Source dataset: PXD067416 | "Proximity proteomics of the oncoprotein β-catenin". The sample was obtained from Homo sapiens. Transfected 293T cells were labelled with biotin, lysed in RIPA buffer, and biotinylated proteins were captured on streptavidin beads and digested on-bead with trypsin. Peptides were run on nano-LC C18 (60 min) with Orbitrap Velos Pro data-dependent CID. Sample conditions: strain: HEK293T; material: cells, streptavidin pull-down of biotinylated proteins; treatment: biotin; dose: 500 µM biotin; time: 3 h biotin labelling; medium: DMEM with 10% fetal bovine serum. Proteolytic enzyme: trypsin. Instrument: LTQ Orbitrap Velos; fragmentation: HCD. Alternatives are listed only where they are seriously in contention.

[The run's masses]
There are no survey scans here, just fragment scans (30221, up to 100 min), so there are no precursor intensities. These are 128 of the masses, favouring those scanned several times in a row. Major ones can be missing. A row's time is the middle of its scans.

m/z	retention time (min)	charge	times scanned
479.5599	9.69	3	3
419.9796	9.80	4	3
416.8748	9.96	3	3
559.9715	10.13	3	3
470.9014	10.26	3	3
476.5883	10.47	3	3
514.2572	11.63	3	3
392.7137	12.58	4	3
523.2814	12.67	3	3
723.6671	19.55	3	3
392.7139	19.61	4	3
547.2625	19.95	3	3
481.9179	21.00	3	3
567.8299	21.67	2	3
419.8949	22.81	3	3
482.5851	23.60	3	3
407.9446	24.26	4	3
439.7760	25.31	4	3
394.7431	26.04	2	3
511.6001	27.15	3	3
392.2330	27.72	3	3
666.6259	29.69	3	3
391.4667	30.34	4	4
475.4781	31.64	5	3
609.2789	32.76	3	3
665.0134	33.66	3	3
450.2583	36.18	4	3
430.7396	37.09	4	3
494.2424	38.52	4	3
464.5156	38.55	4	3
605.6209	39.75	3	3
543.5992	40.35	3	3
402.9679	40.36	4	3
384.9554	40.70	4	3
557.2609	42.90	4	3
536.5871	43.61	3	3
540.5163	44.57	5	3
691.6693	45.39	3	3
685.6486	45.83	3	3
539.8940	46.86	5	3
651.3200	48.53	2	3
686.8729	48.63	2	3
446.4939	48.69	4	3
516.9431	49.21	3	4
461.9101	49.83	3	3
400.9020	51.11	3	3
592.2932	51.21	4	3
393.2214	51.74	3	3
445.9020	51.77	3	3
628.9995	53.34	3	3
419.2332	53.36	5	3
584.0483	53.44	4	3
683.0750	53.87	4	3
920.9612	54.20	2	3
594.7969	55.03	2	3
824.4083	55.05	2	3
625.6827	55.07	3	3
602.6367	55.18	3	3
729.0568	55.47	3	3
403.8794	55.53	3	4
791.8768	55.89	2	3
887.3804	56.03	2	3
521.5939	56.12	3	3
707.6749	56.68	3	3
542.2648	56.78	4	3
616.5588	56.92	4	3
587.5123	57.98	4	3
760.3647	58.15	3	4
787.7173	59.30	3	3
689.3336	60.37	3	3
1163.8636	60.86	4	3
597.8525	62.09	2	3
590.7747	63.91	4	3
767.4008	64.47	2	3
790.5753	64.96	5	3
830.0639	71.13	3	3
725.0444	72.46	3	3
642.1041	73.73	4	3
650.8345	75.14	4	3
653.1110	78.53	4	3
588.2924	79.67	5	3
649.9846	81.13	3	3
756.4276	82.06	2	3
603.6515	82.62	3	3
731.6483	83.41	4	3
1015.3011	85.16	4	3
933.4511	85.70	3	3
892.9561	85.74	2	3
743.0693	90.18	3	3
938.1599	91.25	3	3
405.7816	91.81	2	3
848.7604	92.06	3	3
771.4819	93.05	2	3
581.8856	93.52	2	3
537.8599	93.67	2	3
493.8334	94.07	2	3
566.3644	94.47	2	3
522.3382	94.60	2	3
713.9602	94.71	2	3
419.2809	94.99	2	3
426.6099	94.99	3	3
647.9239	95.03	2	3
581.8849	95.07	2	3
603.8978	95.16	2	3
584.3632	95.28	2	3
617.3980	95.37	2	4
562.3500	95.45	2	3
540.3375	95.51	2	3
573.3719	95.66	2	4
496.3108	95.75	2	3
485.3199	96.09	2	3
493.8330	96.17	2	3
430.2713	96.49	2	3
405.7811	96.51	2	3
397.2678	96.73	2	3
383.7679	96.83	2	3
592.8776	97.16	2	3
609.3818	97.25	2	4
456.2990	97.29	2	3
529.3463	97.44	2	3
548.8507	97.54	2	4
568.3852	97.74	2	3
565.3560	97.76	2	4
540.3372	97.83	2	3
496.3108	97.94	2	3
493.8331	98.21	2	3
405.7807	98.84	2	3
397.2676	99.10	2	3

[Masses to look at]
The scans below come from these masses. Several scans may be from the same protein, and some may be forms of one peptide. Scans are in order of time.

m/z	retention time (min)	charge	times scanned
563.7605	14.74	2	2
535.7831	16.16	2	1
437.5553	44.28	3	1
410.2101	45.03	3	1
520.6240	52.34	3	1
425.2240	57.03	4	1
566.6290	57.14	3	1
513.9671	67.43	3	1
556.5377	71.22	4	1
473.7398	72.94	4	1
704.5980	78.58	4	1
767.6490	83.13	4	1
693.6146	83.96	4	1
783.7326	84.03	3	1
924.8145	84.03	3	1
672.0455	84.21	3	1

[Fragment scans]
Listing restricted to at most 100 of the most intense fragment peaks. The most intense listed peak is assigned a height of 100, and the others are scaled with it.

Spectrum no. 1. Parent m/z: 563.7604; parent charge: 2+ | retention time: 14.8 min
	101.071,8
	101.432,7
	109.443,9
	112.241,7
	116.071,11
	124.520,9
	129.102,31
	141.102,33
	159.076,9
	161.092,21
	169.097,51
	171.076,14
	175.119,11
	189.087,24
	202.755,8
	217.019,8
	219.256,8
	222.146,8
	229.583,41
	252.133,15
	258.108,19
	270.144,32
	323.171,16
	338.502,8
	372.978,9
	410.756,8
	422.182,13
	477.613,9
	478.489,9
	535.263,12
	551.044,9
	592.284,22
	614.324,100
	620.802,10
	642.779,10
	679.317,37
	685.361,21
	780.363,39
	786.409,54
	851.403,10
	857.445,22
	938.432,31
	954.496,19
Top hit: TSSATSGLSC(cam)R
P(correct): 0.99
Other possibilities: none
Ions assigned: 161.092 [a2+], 171.076 [b2-H2O+], 175.119 [y1+], 189.087 [b2+], 258.108 [b3-H2O+], 422.182 [y3+], 535.263 [y4+], 592.284 [y5+], 679.317 [y6+], 780.363 [y7+], 851.403 [y8+], 938.432 [y9+]

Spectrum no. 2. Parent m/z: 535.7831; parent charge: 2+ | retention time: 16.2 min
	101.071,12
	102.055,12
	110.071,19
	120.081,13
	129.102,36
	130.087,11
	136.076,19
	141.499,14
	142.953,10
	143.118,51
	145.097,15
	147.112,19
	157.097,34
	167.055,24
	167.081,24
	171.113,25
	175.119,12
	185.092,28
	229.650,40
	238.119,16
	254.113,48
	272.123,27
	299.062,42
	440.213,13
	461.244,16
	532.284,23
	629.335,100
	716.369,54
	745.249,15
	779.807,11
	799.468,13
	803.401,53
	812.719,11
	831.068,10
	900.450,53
Top hit: AVPSSPAGSAAR
P(correct): 0.99
Other possibilities: none
Ions assigned: 143.118 [a2+], 157.097 [internal-PS-CO], 167.081 [internal-PS-H2O], 171.113 [b2+], 175.119 [y1+], 185.092 [internal-PS], 254.113 [internal-PSS-H2O], 272.123 [internal-PSS], 440.213 [internal-PSSPA], 461.244 [y5+], 532.284 [y6+], 629.335 [y7+], 716.369 [y8+], 803.401 [y9+], 900.450 [y10+]

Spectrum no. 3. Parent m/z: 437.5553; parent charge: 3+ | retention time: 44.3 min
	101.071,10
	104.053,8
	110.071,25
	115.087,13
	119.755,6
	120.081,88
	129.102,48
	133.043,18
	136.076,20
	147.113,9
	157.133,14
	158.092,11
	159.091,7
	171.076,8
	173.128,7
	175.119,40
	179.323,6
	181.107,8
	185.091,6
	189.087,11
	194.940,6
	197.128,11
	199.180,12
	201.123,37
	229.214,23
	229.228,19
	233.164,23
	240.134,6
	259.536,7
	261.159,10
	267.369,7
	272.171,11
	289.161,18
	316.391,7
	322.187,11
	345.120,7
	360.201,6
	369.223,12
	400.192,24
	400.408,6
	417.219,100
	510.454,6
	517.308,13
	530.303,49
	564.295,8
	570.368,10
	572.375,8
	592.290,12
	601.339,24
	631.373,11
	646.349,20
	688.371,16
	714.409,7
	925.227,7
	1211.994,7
Top hit: FIC(cam)TTSAIQNR
P(correct): 0.99
Other possibilities: none
Ions assigned: 101.071 [Q immonium], 120.081 [F immonium], 133.043 [C(cam) immonium], 158.092 [y1-NH3+], 171.076 [internal-TS-H2O], 175.119 [y1+], 189.087 [internal-TS], 233.164 [a2+], 261.159 [b2+], 289.161 [y2+], 400.192 [y3-NH3+], 417.219 [y3+], 530.303 [y4+], 601.339 [y5+], 688.371 [y6+]

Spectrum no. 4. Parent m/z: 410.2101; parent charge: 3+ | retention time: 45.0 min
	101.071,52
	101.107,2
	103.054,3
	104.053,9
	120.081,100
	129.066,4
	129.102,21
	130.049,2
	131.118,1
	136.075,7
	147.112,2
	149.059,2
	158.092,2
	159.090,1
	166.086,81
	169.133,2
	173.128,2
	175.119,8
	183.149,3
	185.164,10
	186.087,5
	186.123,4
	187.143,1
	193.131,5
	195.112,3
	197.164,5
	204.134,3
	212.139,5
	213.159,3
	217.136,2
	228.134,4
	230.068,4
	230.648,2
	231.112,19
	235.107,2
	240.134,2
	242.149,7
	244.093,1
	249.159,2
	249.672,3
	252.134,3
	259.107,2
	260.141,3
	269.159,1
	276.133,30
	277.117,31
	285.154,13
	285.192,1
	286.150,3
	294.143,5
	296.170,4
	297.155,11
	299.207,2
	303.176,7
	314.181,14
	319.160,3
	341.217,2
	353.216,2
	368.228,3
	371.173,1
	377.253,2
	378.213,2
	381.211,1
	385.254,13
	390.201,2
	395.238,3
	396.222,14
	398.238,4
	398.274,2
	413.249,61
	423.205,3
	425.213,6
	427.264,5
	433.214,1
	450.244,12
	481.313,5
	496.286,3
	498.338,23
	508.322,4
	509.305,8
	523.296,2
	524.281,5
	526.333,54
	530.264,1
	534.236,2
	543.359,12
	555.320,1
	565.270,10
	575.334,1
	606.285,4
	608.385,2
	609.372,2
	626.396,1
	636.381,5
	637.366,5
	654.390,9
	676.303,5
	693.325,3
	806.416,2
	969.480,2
Top hit: MKYIQDFQR
P(correct): 0.99
Other possibilities: none
Ions assigned: 101.071 [Q immonium], 101.107 [K immonium], 104.053 [M immonium], 120.081 [F immonium], 136.075 [Y immonium], 158.092 [y1-NH3+], 175.119 [y1+], 260.141 [b2+], 286.150 [y2-NH3+], 303.176 [y2+], 423.205 [b3+], 433.214 [y3-NH3+], 450.244 [y3+], 565.270 [y4+], 676.303 [y5-NH3+], 693.325 [y5+], 806.416 [y6+], 969.480 [y7+]

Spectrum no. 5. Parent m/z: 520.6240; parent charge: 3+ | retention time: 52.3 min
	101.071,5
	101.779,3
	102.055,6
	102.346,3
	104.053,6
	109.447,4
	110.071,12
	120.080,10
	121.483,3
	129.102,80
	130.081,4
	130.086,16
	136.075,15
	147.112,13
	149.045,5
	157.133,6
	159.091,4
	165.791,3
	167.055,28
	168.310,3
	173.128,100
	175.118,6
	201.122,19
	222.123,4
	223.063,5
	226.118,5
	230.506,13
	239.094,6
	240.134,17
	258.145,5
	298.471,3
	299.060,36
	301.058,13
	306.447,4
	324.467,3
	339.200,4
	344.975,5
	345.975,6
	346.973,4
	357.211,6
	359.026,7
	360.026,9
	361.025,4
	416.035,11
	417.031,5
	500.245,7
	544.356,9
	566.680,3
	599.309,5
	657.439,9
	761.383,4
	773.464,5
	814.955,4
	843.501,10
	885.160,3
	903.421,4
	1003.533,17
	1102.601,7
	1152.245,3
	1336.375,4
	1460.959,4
Top hit: SLEKVC(cam)ADLIRGAK
P(correct): 0.99
Other possibilities: none
Ions assigned: 102.055 [E immonium], 129.102 [y1-H2O+], 130.086 [y1-NH3+], 147.112 [y1+], 173.128 [a2+], 201.122 [b2+], 258.145 [y3-NH3+], 339.200 [internal-EKV-H2O], 357.211 [internal-EKV], 500.245 [b9-NH3++], 544.356 [y5+], 657.439 [y6+], 843.501 [y8+], 903.421 [b8+], 1003.533 [y9+], 1102.601 [y10+]

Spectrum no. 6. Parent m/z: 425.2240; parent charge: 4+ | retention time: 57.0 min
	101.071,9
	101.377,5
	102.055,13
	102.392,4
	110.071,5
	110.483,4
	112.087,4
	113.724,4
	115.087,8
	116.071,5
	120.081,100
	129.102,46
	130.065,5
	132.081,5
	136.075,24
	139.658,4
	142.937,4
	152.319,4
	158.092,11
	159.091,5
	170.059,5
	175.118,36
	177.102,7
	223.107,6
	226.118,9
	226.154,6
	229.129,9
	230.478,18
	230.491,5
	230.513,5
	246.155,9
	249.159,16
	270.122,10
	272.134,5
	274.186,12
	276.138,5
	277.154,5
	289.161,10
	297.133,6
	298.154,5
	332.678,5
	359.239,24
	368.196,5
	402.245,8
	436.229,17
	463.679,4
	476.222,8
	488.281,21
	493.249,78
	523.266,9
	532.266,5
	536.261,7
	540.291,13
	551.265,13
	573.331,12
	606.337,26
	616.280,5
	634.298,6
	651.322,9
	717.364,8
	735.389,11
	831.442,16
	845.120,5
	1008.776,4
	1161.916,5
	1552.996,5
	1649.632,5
Top hit: RGEAHLAVNDFELAR
P(correct): 0.99
Other possibilities: none
Ions assigned: 102.055 [E immonium], 110.071 [H immonium], 112.087 [R-NH3 immonium], 120.081 [F immonium], 158.092 [y1-NH3+], 175.118 [y1+], 229.129 [y2-NH3+], 246.155 [y2+], 276.138 [b5++], 332.678 [b6++], 359.239 [y3+], 368.196 [b7++], 488.281 [y4+], 532.266 [b10++], 551.265 [b5+], 735.389 [b7+]
Probable second peptide in the scan: QWKPQLGFNR (3+, m/z 425.23): 289.161 [y2+], 436.229 [y3+], 493.249 [y4+], 540.291 [b4+], 606.337 [y5+], 831.442 [y7+]

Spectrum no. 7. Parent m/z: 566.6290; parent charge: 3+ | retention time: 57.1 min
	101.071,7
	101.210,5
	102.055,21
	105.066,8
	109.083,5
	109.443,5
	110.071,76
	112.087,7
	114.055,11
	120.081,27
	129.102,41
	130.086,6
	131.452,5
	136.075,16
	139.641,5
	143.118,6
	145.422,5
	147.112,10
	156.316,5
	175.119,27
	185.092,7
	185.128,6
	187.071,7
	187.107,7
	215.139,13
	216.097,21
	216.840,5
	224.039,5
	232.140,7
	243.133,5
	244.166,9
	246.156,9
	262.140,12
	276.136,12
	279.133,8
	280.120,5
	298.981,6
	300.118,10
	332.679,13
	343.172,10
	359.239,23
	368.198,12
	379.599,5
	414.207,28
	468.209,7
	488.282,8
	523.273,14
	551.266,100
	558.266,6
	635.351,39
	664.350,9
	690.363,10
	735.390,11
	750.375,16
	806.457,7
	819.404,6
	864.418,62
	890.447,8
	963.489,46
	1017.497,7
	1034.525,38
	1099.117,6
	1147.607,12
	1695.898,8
Same neutral mass as scan 6, in a different charge state and at about the same time. Shared peaks include scan 6's b5++, b6++, b7+, b7++, y1+, y2+, y3+ and y4+.
Top hit: RGEAHLAVNDFELAR
P(correct): 0.99
Other possibilities: none
Ions assigned: 102.055 [E immonium], 110.071 [H immonium], 112.087 [R-NH3 immonium], 120.081 [F immonium], 175.119 [y1+], 185.128 [internal-LA], 187.071 [internal-GE], 215.139 [internal-EL-CO], 243.133 [internal-EL], 246.156 [y2+], 276.136 [b5++], 332.679 [b6++], 343.172 [b3+], 359.239 [y3+], 368.198 [b7++], 414.207 [b4+], 488.282 [y4+], 523.273 [a5+], 551.266 [b5+], 635.351 [y5+], 664.350 [b6+], 735.390 [b7+], 750.375 [y6+], 864.418 [y7+], 963.489 [y8+], 1017.497 [y9-NH3+], 1034.525 [y9+], 1147.607 [y10+]

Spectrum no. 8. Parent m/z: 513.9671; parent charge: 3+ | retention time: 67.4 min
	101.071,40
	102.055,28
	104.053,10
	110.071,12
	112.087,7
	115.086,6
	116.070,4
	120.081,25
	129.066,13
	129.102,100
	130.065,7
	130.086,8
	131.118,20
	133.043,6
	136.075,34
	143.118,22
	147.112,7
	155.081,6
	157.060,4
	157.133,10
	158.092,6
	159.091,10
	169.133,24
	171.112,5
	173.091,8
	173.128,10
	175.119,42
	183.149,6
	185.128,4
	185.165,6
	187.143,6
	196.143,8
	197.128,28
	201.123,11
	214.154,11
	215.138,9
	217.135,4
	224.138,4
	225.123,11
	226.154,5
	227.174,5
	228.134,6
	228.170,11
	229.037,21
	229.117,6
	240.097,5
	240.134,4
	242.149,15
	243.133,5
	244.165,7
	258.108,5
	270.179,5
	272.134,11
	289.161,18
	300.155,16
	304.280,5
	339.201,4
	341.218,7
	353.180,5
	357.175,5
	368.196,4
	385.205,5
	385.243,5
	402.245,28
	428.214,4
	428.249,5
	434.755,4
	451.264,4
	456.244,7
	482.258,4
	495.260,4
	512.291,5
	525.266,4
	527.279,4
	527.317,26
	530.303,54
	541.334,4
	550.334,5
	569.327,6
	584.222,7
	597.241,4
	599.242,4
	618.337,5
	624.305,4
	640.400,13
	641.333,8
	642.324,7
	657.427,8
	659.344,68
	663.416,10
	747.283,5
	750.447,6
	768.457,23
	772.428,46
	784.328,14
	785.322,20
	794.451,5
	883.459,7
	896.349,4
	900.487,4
Top hit: VKLADIQIEQLNR
P(correct): 0.99
Other possibilities: none
Ions assigned: 101.071 [Q immonium], 102.055 [E immonium], 112.087 [R-NH3 immonium], 158.092 [y1-NH3+], 175.119 [y1+], 228.170 [b2+], 272.134 [y2-NH3+], 289.161 [y2+], 300.155 [internal-LAD], 357.175 [internal-DIQ], 402.245 [y3+], 428.214 [internal-ADIQ], 428.249 [internal-KLAD], 512.291 [y4-H2O+], 527.317 [b5+], 530.303 [y4+], 640.400 [b6+], 641.333 [y5-H2O+], 642.324 [y5-NH3+], 659.344 [y5+], 750.447 [b7-H2O+], 768.457 [b7+], 772.428 [y6+], 883.459 [y7-NH3+], 900.487 [y7+]

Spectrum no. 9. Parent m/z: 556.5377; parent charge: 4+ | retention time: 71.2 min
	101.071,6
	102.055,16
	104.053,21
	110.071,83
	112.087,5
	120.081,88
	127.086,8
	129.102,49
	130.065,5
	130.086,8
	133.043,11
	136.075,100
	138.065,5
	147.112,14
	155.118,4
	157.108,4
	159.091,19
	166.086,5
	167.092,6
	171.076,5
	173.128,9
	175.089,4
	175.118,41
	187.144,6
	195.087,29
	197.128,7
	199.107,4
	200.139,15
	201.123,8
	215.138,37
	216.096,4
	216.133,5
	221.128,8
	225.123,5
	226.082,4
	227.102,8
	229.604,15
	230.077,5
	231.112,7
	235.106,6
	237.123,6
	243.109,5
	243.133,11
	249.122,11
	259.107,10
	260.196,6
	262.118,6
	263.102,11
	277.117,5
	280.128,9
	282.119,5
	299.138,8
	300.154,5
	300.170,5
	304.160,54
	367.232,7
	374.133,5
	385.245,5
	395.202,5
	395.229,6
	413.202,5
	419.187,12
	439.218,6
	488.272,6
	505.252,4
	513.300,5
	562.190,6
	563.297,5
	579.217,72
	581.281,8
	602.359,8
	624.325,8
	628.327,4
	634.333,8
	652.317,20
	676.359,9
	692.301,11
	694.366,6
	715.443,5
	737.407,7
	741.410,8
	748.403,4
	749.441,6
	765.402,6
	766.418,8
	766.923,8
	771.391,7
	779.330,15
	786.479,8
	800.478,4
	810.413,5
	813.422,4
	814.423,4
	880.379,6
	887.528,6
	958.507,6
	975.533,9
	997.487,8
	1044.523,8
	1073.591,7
Top hit: ELGLIRKPASFMTSIC(cam)DER
P(correct): 0.99
Other possibilities: none
Ions assigned: 102.055 [a1+], 104.053 [M immonium], 112.087 [R-NH3 immonium], 120.081 [F immonium], 133.043 [C(cam) immonium], 157.108 [y1-H2O+], 175.118 [y1+], 215.138 [a2+], 225.123 [b2-H2O+], 243.133 [b2+], 300.154 [b3+], 304.160 [y2+], 395.229 [b4-H2O+], 419.187 [y3+], 562.190 [y4-NH3+], 579.217 [y4+], 692.301 [y5+], 766.418 [b14++], 766.923 [b14++ 13C], 779.330 [y6+], 880.379 [y7+]

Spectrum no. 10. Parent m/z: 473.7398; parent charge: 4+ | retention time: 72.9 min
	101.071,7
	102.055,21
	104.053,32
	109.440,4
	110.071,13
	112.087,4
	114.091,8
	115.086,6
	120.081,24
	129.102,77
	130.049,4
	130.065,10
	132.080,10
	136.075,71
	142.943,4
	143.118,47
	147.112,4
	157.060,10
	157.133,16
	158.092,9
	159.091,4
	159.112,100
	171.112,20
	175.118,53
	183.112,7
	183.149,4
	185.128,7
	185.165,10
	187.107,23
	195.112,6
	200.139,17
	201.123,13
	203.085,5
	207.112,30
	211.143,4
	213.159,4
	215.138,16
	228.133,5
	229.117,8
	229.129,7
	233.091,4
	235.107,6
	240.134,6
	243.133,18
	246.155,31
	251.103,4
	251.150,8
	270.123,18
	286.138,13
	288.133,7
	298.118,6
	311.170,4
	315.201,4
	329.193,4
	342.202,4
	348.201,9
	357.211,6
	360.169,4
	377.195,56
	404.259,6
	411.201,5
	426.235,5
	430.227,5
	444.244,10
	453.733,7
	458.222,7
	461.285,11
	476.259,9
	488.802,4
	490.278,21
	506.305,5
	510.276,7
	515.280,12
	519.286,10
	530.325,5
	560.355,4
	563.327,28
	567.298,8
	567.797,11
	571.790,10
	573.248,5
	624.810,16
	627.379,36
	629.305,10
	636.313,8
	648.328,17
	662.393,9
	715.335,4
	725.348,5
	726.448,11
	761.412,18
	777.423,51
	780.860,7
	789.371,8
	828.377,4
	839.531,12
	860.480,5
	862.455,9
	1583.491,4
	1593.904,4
Top hit: SVKEAEDNIREMLMAR
P(correct): 0.99
Other possibilities: none
Ions assigned: 102.055 [E immonium], 104.053 [M immonium], 112.087 [R-NH3 immonium], 158.092 [y1-NH3+], 159.112 [a2+], 175.118 [y1+], 187.107 [b2+], 229.129 [y2-NH3+], 246.155 [y2+], 315.201 [b3+], 357.211 [internal-VKE], 360.169 [y3-NH3+], 377.195 [y3+], 426.235 [b4-H2O+], 444.244 [b4+], 453.733 [y7++], 458.222 [internal-KEAE], 490.278 [y4+], 510.276 [y8++], 515.280 [b5+], 567.298 [y9++], 567.797 [y9++ 13C], 571.790 [b10++], 624.810 [y10++], 636.313 [b11++], 780.860 [y13-NH3++], 789.371 [y13++]

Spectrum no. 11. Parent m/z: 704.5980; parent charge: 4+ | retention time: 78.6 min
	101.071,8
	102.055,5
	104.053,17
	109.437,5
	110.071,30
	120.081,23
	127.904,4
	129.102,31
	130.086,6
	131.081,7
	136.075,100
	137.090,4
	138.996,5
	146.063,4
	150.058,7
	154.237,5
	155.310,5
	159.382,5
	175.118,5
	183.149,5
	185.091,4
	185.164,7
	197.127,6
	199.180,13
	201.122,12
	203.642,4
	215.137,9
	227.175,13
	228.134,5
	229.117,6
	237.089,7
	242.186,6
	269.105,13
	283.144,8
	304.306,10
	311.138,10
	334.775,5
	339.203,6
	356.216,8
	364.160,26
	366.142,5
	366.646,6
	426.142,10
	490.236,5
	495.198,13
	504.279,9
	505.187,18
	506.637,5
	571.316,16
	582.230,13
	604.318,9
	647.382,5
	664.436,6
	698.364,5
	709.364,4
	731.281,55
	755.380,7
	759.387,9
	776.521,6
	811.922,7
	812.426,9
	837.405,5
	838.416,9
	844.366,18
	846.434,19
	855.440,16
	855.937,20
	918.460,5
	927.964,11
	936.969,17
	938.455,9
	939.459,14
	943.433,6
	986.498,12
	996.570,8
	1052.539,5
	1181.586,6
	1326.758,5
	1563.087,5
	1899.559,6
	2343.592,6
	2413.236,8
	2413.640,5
Top hit: LKQGLYRHPWDDISYVLPEHMSM
P(correct): 0.99
Other possibilities: none
Ions assigned: 101.071 [Q immonium], 102.055 [E immonium], 104.053 [M immonium], 110.071 [H immonium], 136.075 [Y immonium], 150.058 [y1+], 201.122 [internal-IS], 229.117 [internal-DI], 237.089 [y2+], 242.186 [b2+], 269.105 [internal-HM], 364.160 [internal-PEH], 366.142 [y6++], 495.198 [internal-PEHM], 505.187 [y4+], 582.230 [internal-PEHMS], 731.281 [y6+], 755.380 [b12++], 811.922 [b13++], 812.426 [b13++ 13C], 844.366 [y7+], 846.434 [b14-H2O++], 855.440 [b14++], 855.937 [b14++ 13C], 927.964 [b15-H2O++], 936.969 [b15++], 943.433 [y8+], 986.498 [b16++], 996.570 [b8+]

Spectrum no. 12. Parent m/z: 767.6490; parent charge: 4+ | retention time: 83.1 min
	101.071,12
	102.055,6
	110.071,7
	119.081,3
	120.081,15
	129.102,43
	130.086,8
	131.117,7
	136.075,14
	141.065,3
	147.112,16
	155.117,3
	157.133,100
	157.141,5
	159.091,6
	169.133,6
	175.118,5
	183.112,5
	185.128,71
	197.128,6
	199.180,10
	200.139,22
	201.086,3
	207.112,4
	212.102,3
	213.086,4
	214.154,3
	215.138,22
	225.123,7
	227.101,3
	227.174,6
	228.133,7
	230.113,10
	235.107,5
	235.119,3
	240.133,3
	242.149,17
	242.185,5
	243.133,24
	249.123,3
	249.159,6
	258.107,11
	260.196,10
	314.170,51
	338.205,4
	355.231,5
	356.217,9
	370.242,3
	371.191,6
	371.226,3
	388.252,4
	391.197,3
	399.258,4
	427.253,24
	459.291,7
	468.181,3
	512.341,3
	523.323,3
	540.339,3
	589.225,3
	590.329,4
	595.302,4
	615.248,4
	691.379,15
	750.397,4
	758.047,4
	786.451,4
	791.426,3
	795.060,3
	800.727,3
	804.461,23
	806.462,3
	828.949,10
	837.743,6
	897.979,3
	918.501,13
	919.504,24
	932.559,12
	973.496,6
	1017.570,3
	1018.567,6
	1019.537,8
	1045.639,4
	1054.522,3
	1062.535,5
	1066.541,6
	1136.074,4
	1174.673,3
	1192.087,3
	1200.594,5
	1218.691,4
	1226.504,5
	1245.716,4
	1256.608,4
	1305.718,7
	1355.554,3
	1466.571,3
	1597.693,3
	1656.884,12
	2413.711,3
Top hit: AIELLQEFSDQHPENAAEIKLTMAQLK
P(correct): 0.99
Other possibilities: none
Ions assigned: 101.071 [Q immonium], 102.055 [E immonium], 110.071 [H immonium], 120.081 [F immonium], 129.102 [y1-H2O+], 130.086 [y1-NH3+], 147.112 [y1+], 157.133 [a2+], 185.128 [b2+], 197.128 [internal-LT-H2O], 199.180 [internal-LL-CO], 201.086 [internal-AE], 207.112 [internal-FS-CO], 214.154 [internal-LQ-CO], 215.138 [internal-LT], 225.123 [internal-IE-H2O], 227.101 [internal-PE], 227.174 [internal-LL], 230.113 [internal-QE-CO], 235.107 [internal-FS], 235.119 [internal-HP], 242.149 [internal-LQ], 242.185 [y2-H2O+], 243.133 [internal-IE], 258.107 [internal-QE], 260.196 [y2+], 314.170 [b3+], 338.205 [internal-IEL-H2O], 355.231 [internal-LLQ], 356.217 [internal-IEL], 370.242 [y3-H2O+], 371.191 [internal-LQE], 371.226 [y3-NH3+], 388.252 [y3+], 399.258 [a4+], 427.253 [b4+], 459.291 [y4+], 468.181 [internal-SDQH], 512.341 [a5+], 523.323 [y9++], 540.339 [b5+], 590.329 [y5+], 691.379 [y6+], 786.451 [y7-H2O+], 800.727 [y21+++], 804.461 [y7+], 828.949 [y15++], 932.559 [y8+], 1045.639 [y9+], 1062.535 [y19++], 1136.074 [y20++], 1174.673 [y10+], 1192.087 [y21-NH3++], 1200.594 [y21++], 1245.716 [y11+], 1256.608 [b11-H2O+], 1656.884 [y15+]

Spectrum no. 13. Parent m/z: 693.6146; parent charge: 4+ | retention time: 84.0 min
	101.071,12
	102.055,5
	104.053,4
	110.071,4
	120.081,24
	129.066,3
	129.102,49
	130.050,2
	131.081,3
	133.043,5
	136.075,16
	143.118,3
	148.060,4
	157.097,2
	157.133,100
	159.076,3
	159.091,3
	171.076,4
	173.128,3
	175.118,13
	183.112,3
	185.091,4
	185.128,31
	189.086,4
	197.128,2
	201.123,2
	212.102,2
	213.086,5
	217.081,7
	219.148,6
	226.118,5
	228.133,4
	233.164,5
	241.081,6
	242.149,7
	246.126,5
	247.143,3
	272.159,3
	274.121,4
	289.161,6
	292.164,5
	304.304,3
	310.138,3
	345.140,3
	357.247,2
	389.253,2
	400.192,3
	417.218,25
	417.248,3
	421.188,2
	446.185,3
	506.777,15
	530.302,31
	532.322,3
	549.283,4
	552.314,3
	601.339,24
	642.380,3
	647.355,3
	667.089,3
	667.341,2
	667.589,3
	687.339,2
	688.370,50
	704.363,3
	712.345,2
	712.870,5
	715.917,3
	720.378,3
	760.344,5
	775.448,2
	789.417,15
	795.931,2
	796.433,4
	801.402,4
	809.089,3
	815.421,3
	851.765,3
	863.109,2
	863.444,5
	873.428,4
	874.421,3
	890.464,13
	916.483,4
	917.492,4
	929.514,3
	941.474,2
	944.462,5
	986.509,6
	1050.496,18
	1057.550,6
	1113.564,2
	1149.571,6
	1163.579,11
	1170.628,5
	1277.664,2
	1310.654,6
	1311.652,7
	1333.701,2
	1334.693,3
Against scan 3, the neutral mass is about 1460.79 Da heavier. Shared peaks include scan 3's y1+, y2+, y3+, y4+, y5+ and y6+.
Top hit: AISEQTGKELLYKFIC(cam)TTSAIQNR
P(correct): 0.99
Other possibilities: none
Ions assigned: 101.071 [Q immonium], 102.055 [E immonium], 120.081 [F immonium], 131.081 [internal-TG-CO], 133.043 [C(cam) immonium], 136.075 [Y immonium], 157.133 [a2+], 159.076 [internal-TG], 171.076 [internal-TS-H2O], 173.128 [internal-IS-CO], 175.118 [y1+], 183.112 [internal-IS-H2O], 185.128 [b2+], 189.086 [internal-TS], 201.123 [internal-IS], 217.081 [internal-SE], 242.149 [internal-IQ], 246.126 [internal-IC(cam)-CO], 272.159 [b3+], 274.121 [internal-IC(cam)], 289.161 [y2+], 292.164 [internal-YK], 345.140 [internal-SEQ], 389.253 [internal-KFI], 400.192 [y3-NH3+], 417.218 [y3+], 421.188 [internal-FIC(cam)], 446.185 [internal-SEQT], 530.302 [y4+], 549.283 [internal-KFIC(cam)], 552.314 [internal-LYKF], 601.339 [y5+], 688.370 [y6+], 789.417 [y7+], 795.931 [b14-H2O++], 796.433 [b14-H2O++ 13C], 801.402 [y13++], 815.421 [b8+], 863.109 [y22+++], 863.444 [y22+++ 13C], 890.464 [y8+], 944.462 [b9+], 1050.496 [y9+], 1057.550 [b10+], 1163.579 [y10+], 1170.628 [b11+], 1310.654 [y11+], 1311.652 [y11+ 13C], 1333.701 [b12+], 1334.693 [b12+ 13C]

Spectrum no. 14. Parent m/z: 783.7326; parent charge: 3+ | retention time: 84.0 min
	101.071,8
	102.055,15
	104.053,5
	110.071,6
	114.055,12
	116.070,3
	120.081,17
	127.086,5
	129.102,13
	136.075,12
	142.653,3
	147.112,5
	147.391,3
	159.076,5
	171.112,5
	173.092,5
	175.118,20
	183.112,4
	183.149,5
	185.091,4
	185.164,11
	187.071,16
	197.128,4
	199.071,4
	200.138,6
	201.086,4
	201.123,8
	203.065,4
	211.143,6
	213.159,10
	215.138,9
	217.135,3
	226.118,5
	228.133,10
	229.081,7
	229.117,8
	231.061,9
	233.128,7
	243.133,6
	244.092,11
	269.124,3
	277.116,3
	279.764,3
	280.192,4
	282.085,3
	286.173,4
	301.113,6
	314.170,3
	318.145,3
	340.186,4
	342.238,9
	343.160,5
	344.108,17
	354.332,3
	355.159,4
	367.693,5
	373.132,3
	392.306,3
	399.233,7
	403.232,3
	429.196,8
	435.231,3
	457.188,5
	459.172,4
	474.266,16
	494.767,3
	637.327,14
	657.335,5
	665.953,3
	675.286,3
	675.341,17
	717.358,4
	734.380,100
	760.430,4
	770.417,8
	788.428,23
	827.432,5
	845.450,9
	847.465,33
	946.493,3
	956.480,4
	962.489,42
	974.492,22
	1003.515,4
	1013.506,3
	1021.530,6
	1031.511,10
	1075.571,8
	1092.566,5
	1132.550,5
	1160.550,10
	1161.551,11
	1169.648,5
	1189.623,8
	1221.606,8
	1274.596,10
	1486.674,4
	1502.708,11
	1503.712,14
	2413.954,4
Top hit: ELRFEIGEGENLDLPYGLER
P(correct): 0.99
Other possibilities: none
Ions assigned: 102.055 [a1+], 120.081 [F immonium], 136.075 [Y immonium], 159.076 [internal-GE-CO], 171.112 [internal-IG], 175.118 [y1+], 183.149 [internal-LP-CO], 187.071 [internal-GE], 200.138 [internal-NL-CO], 201.123 [internal-LD-CO], 211.143 [internal-LP], 215.138 [a2+], 228.133 [internal-NL], 229.117 [internal-LD], 243.133 [b2+], 244.092 [internal-EN], 277.116 [internal-FE], 301.113 [internal-GEN], 318.145 [internal-PYG], 343.160 [internal-NLD], 367.693 [y6++], 373.132 [internal-GEGE], 399.233 [b3+], 429.196 [internal-EIGE], 474.266 [y4+], 637.327 [y5+], 657.335 [b5-H2O+], 675.341 [b5+], 717.358 [y6-NH3+], 734.380 [y6+], 760.430 [a6+], 770.417 [b6-H2O+], 788.428 [b6+], 827.432 [b7-H2O+], 845.450 [b7+], 847.465 [y7+], 946.493 [a8+], 956.480 [b8-H2O+], 962.489 [y8+], 974.492 [b8+], 1003.515 [a9+], 1013.506 [b9-H2O+], 1031.511 [b9+], 1075.571 [y9+], 1160.550 [b10+], 1161.551 [b10+ 13C], 1189.623 [y10+], 1274.596 [b11+], 1502.708 [b13+], 1503.712 [b13+ 13C]

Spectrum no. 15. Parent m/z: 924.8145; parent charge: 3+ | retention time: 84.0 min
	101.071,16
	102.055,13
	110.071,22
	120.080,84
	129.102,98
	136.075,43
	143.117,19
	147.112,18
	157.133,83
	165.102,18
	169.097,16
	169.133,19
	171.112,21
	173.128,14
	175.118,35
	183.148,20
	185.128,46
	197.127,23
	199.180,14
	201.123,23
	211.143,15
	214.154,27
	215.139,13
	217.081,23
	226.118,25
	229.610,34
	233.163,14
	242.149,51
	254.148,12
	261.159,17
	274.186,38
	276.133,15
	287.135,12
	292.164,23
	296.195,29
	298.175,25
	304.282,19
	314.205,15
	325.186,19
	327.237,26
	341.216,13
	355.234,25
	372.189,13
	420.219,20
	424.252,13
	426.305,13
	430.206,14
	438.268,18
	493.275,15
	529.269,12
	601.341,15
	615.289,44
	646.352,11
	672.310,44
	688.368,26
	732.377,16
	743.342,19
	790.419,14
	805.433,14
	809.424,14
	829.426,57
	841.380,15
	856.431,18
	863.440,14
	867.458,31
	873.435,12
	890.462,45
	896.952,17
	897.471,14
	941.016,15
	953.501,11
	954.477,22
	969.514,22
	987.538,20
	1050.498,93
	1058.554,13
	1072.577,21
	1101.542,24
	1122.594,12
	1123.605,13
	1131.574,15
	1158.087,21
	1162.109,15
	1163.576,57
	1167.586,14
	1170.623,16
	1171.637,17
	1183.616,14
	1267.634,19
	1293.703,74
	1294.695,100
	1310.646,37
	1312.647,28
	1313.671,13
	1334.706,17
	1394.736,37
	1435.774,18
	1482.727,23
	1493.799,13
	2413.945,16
Top hit: AISEQTGKELLYKFIC(cam)TTSAIQNR selected as M+1
P(correct): 0.65
Other possibilities: AISEQ(deam)TGKELLYKFIC(cam)TTSAIQNR, 0.05
A deamidated peptide is hard to tell from a heavier isotope of the unmodified one.
Ions assigned (first sequence): 101.071 [Q immonium], 102.055 [E immonium], 120.080 [F immonium], 136.075 [Y immonium], 157.133 [a2+], 175.118 [y1+], 185.128 [b2+], 254.148 [b3-H2O+], 287.135 [internal-QTG], 529.269 [b5+], 601.341 [y5+], 688.368 [y6+], 873.435 [y8-NH3+], 890.462 [y8+], 1050.498 [y9+], 1163.576 [y10+], 1170.623 [b11+], 1171.637 [b11+ 13C], 1310.646 [y11+]

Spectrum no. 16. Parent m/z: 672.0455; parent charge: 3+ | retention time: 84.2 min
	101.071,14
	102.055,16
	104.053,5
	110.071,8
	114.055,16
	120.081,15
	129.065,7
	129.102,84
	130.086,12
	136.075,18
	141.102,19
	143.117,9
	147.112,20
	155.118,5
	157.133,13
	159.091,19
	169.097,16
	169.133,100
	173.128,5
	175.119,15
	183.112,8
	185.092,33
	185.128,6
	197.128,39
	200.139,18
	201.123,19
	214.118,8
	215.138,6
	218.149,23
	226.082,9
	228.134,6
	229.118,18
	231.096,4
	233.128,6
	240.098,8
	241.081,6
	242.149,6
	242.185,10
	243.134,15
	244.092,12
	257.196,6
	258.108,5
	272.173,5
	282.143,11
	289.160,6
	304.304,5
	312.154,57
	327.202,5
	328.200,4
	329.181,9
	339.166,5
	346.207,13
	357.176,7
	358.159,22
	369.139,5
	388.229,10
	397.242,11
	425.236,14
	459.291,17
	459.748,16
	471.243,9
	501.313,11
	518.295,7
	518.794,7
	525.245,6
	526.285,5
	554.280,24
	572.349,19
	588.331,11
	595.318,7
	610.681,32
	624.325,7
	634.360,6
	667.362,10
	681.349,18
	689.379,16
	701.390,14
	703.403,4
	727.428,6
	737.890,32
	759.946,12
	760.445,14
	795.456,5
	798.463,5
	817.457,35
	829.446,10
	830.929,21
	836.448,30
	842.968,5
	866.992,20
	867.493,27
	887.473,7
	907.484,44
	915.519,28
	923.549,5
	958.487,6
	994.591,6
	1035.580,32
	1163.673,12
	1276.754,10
Top hit: (ac)-AAPVDLELKKAFTELQAK
P(correct): 0.99
Other possibilities: none
Ions assigned: 101.071 [Q immonium], 102.055 [E immonium], 114.055 [b1+], 120.081 [F immonium], 129.102 [y1-H2O+], 130.086 [y1-NH3+], 147.112 [y1+], 185.092 [b2+], 200.139 [y2-H2O+], 201.123 [y2-NH3+], 218.149 [y2+], 282.143 [b3+], 312.154 [internal-PVD], 329.181 [y3-NH3+], 346.207 [y3+], 358.159 [internal-DLE], 425.236 [internal-PVDL], 459.291 [y4+], 471.243 [internal-DLEL], 518.295 [y9++], 518.794 [y9++ 13C], 554.280 [internal-PVDLE], 588.331 [y5+], 610.681 [y16+++], 634.360 [y17+++], 667.362 [internal-PVDLEL], 689.379 [y6+], 703.403 [y12++], 759.946 [y13++], 760.445 [y13++ 13C], 817.457 [y14++], 836.448 [y7+], 866.992 [y15++], 867.493 [y15++ 13C], 907.484 [y8+], 915.519 [y16++], 1035.580 [y9+], 1163.673 [y10+], 1276.754 [y11+]

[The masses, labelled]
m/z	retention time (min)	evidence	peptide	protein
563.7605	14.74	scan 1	TSSATSGLSC(cam)R	CFAP97
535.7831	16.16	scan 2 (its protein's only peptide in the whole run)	AVPSSPAGSAAR	CCDC117 (rests on one peptide)
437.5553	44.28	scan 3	FIC(cam)TTSAIQNR	ACLY
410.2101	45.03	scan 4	MKYIQDFQR	UBTF
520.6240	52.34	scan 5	SLEKVC(cam)ADLIRGAK	RPS20
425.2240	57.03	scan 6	RGEAHLAVNDFELAR	FKBP4
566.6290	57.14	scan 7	RGEAHLAVNDFELAR	FKBP4
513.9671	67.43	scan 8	VKLADIQIEQLNR	PFDN1
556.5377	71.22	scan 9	ELGLIRKPASFMTSIC(cam)DER	ACLY
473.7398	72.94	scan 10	SVKEAEDNIREMLMAR	PFDN1
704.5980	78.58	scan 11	LKQGLYRHPWDDISYVLPEHMSM	ACLY
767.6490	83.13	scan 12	AIELLQEFSDQHPENAAEIKLTMAQLK	SRP72
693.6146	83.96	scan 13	AISEQTGKELLYKFIC(cam)TTSAIQNR	ACLY
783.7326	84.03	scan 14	ELRFEIGEGENLDLPYGLER	FKBP4
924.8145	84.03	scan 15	AISEQTGKELLYKFIC(cam)TTSAIQNR selected as M+1 (uncertain)	ACLY, if the peptide is right
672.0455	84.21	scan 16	(ac)-AAPVDLELKKAFTELQAK	PFDN1

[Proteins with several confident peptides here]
- Scans 3, 9, 11 and 13: 4 peptides of ATP-citrate synthase (ACLY, P53396). These scans cover residues 5-28, 830-848 and 1079-1101 of its 1101 residues. Scan 15 may belong here too.
- Scans 6, 7 and 14: 2 peptides of Peptidyl-prolyl cis-trans isomerase FKBP4 (FKBP4, Q02790). These scans cover residues 187-206 and 359-373 of its 459 residues.
- Scans 8, 10 and 16: 3 peptides of Prefoldin subunit 1 (PFDN1, O60925). These scans cover residues 2-19, 27-39 and 104-119 of its 122 residues.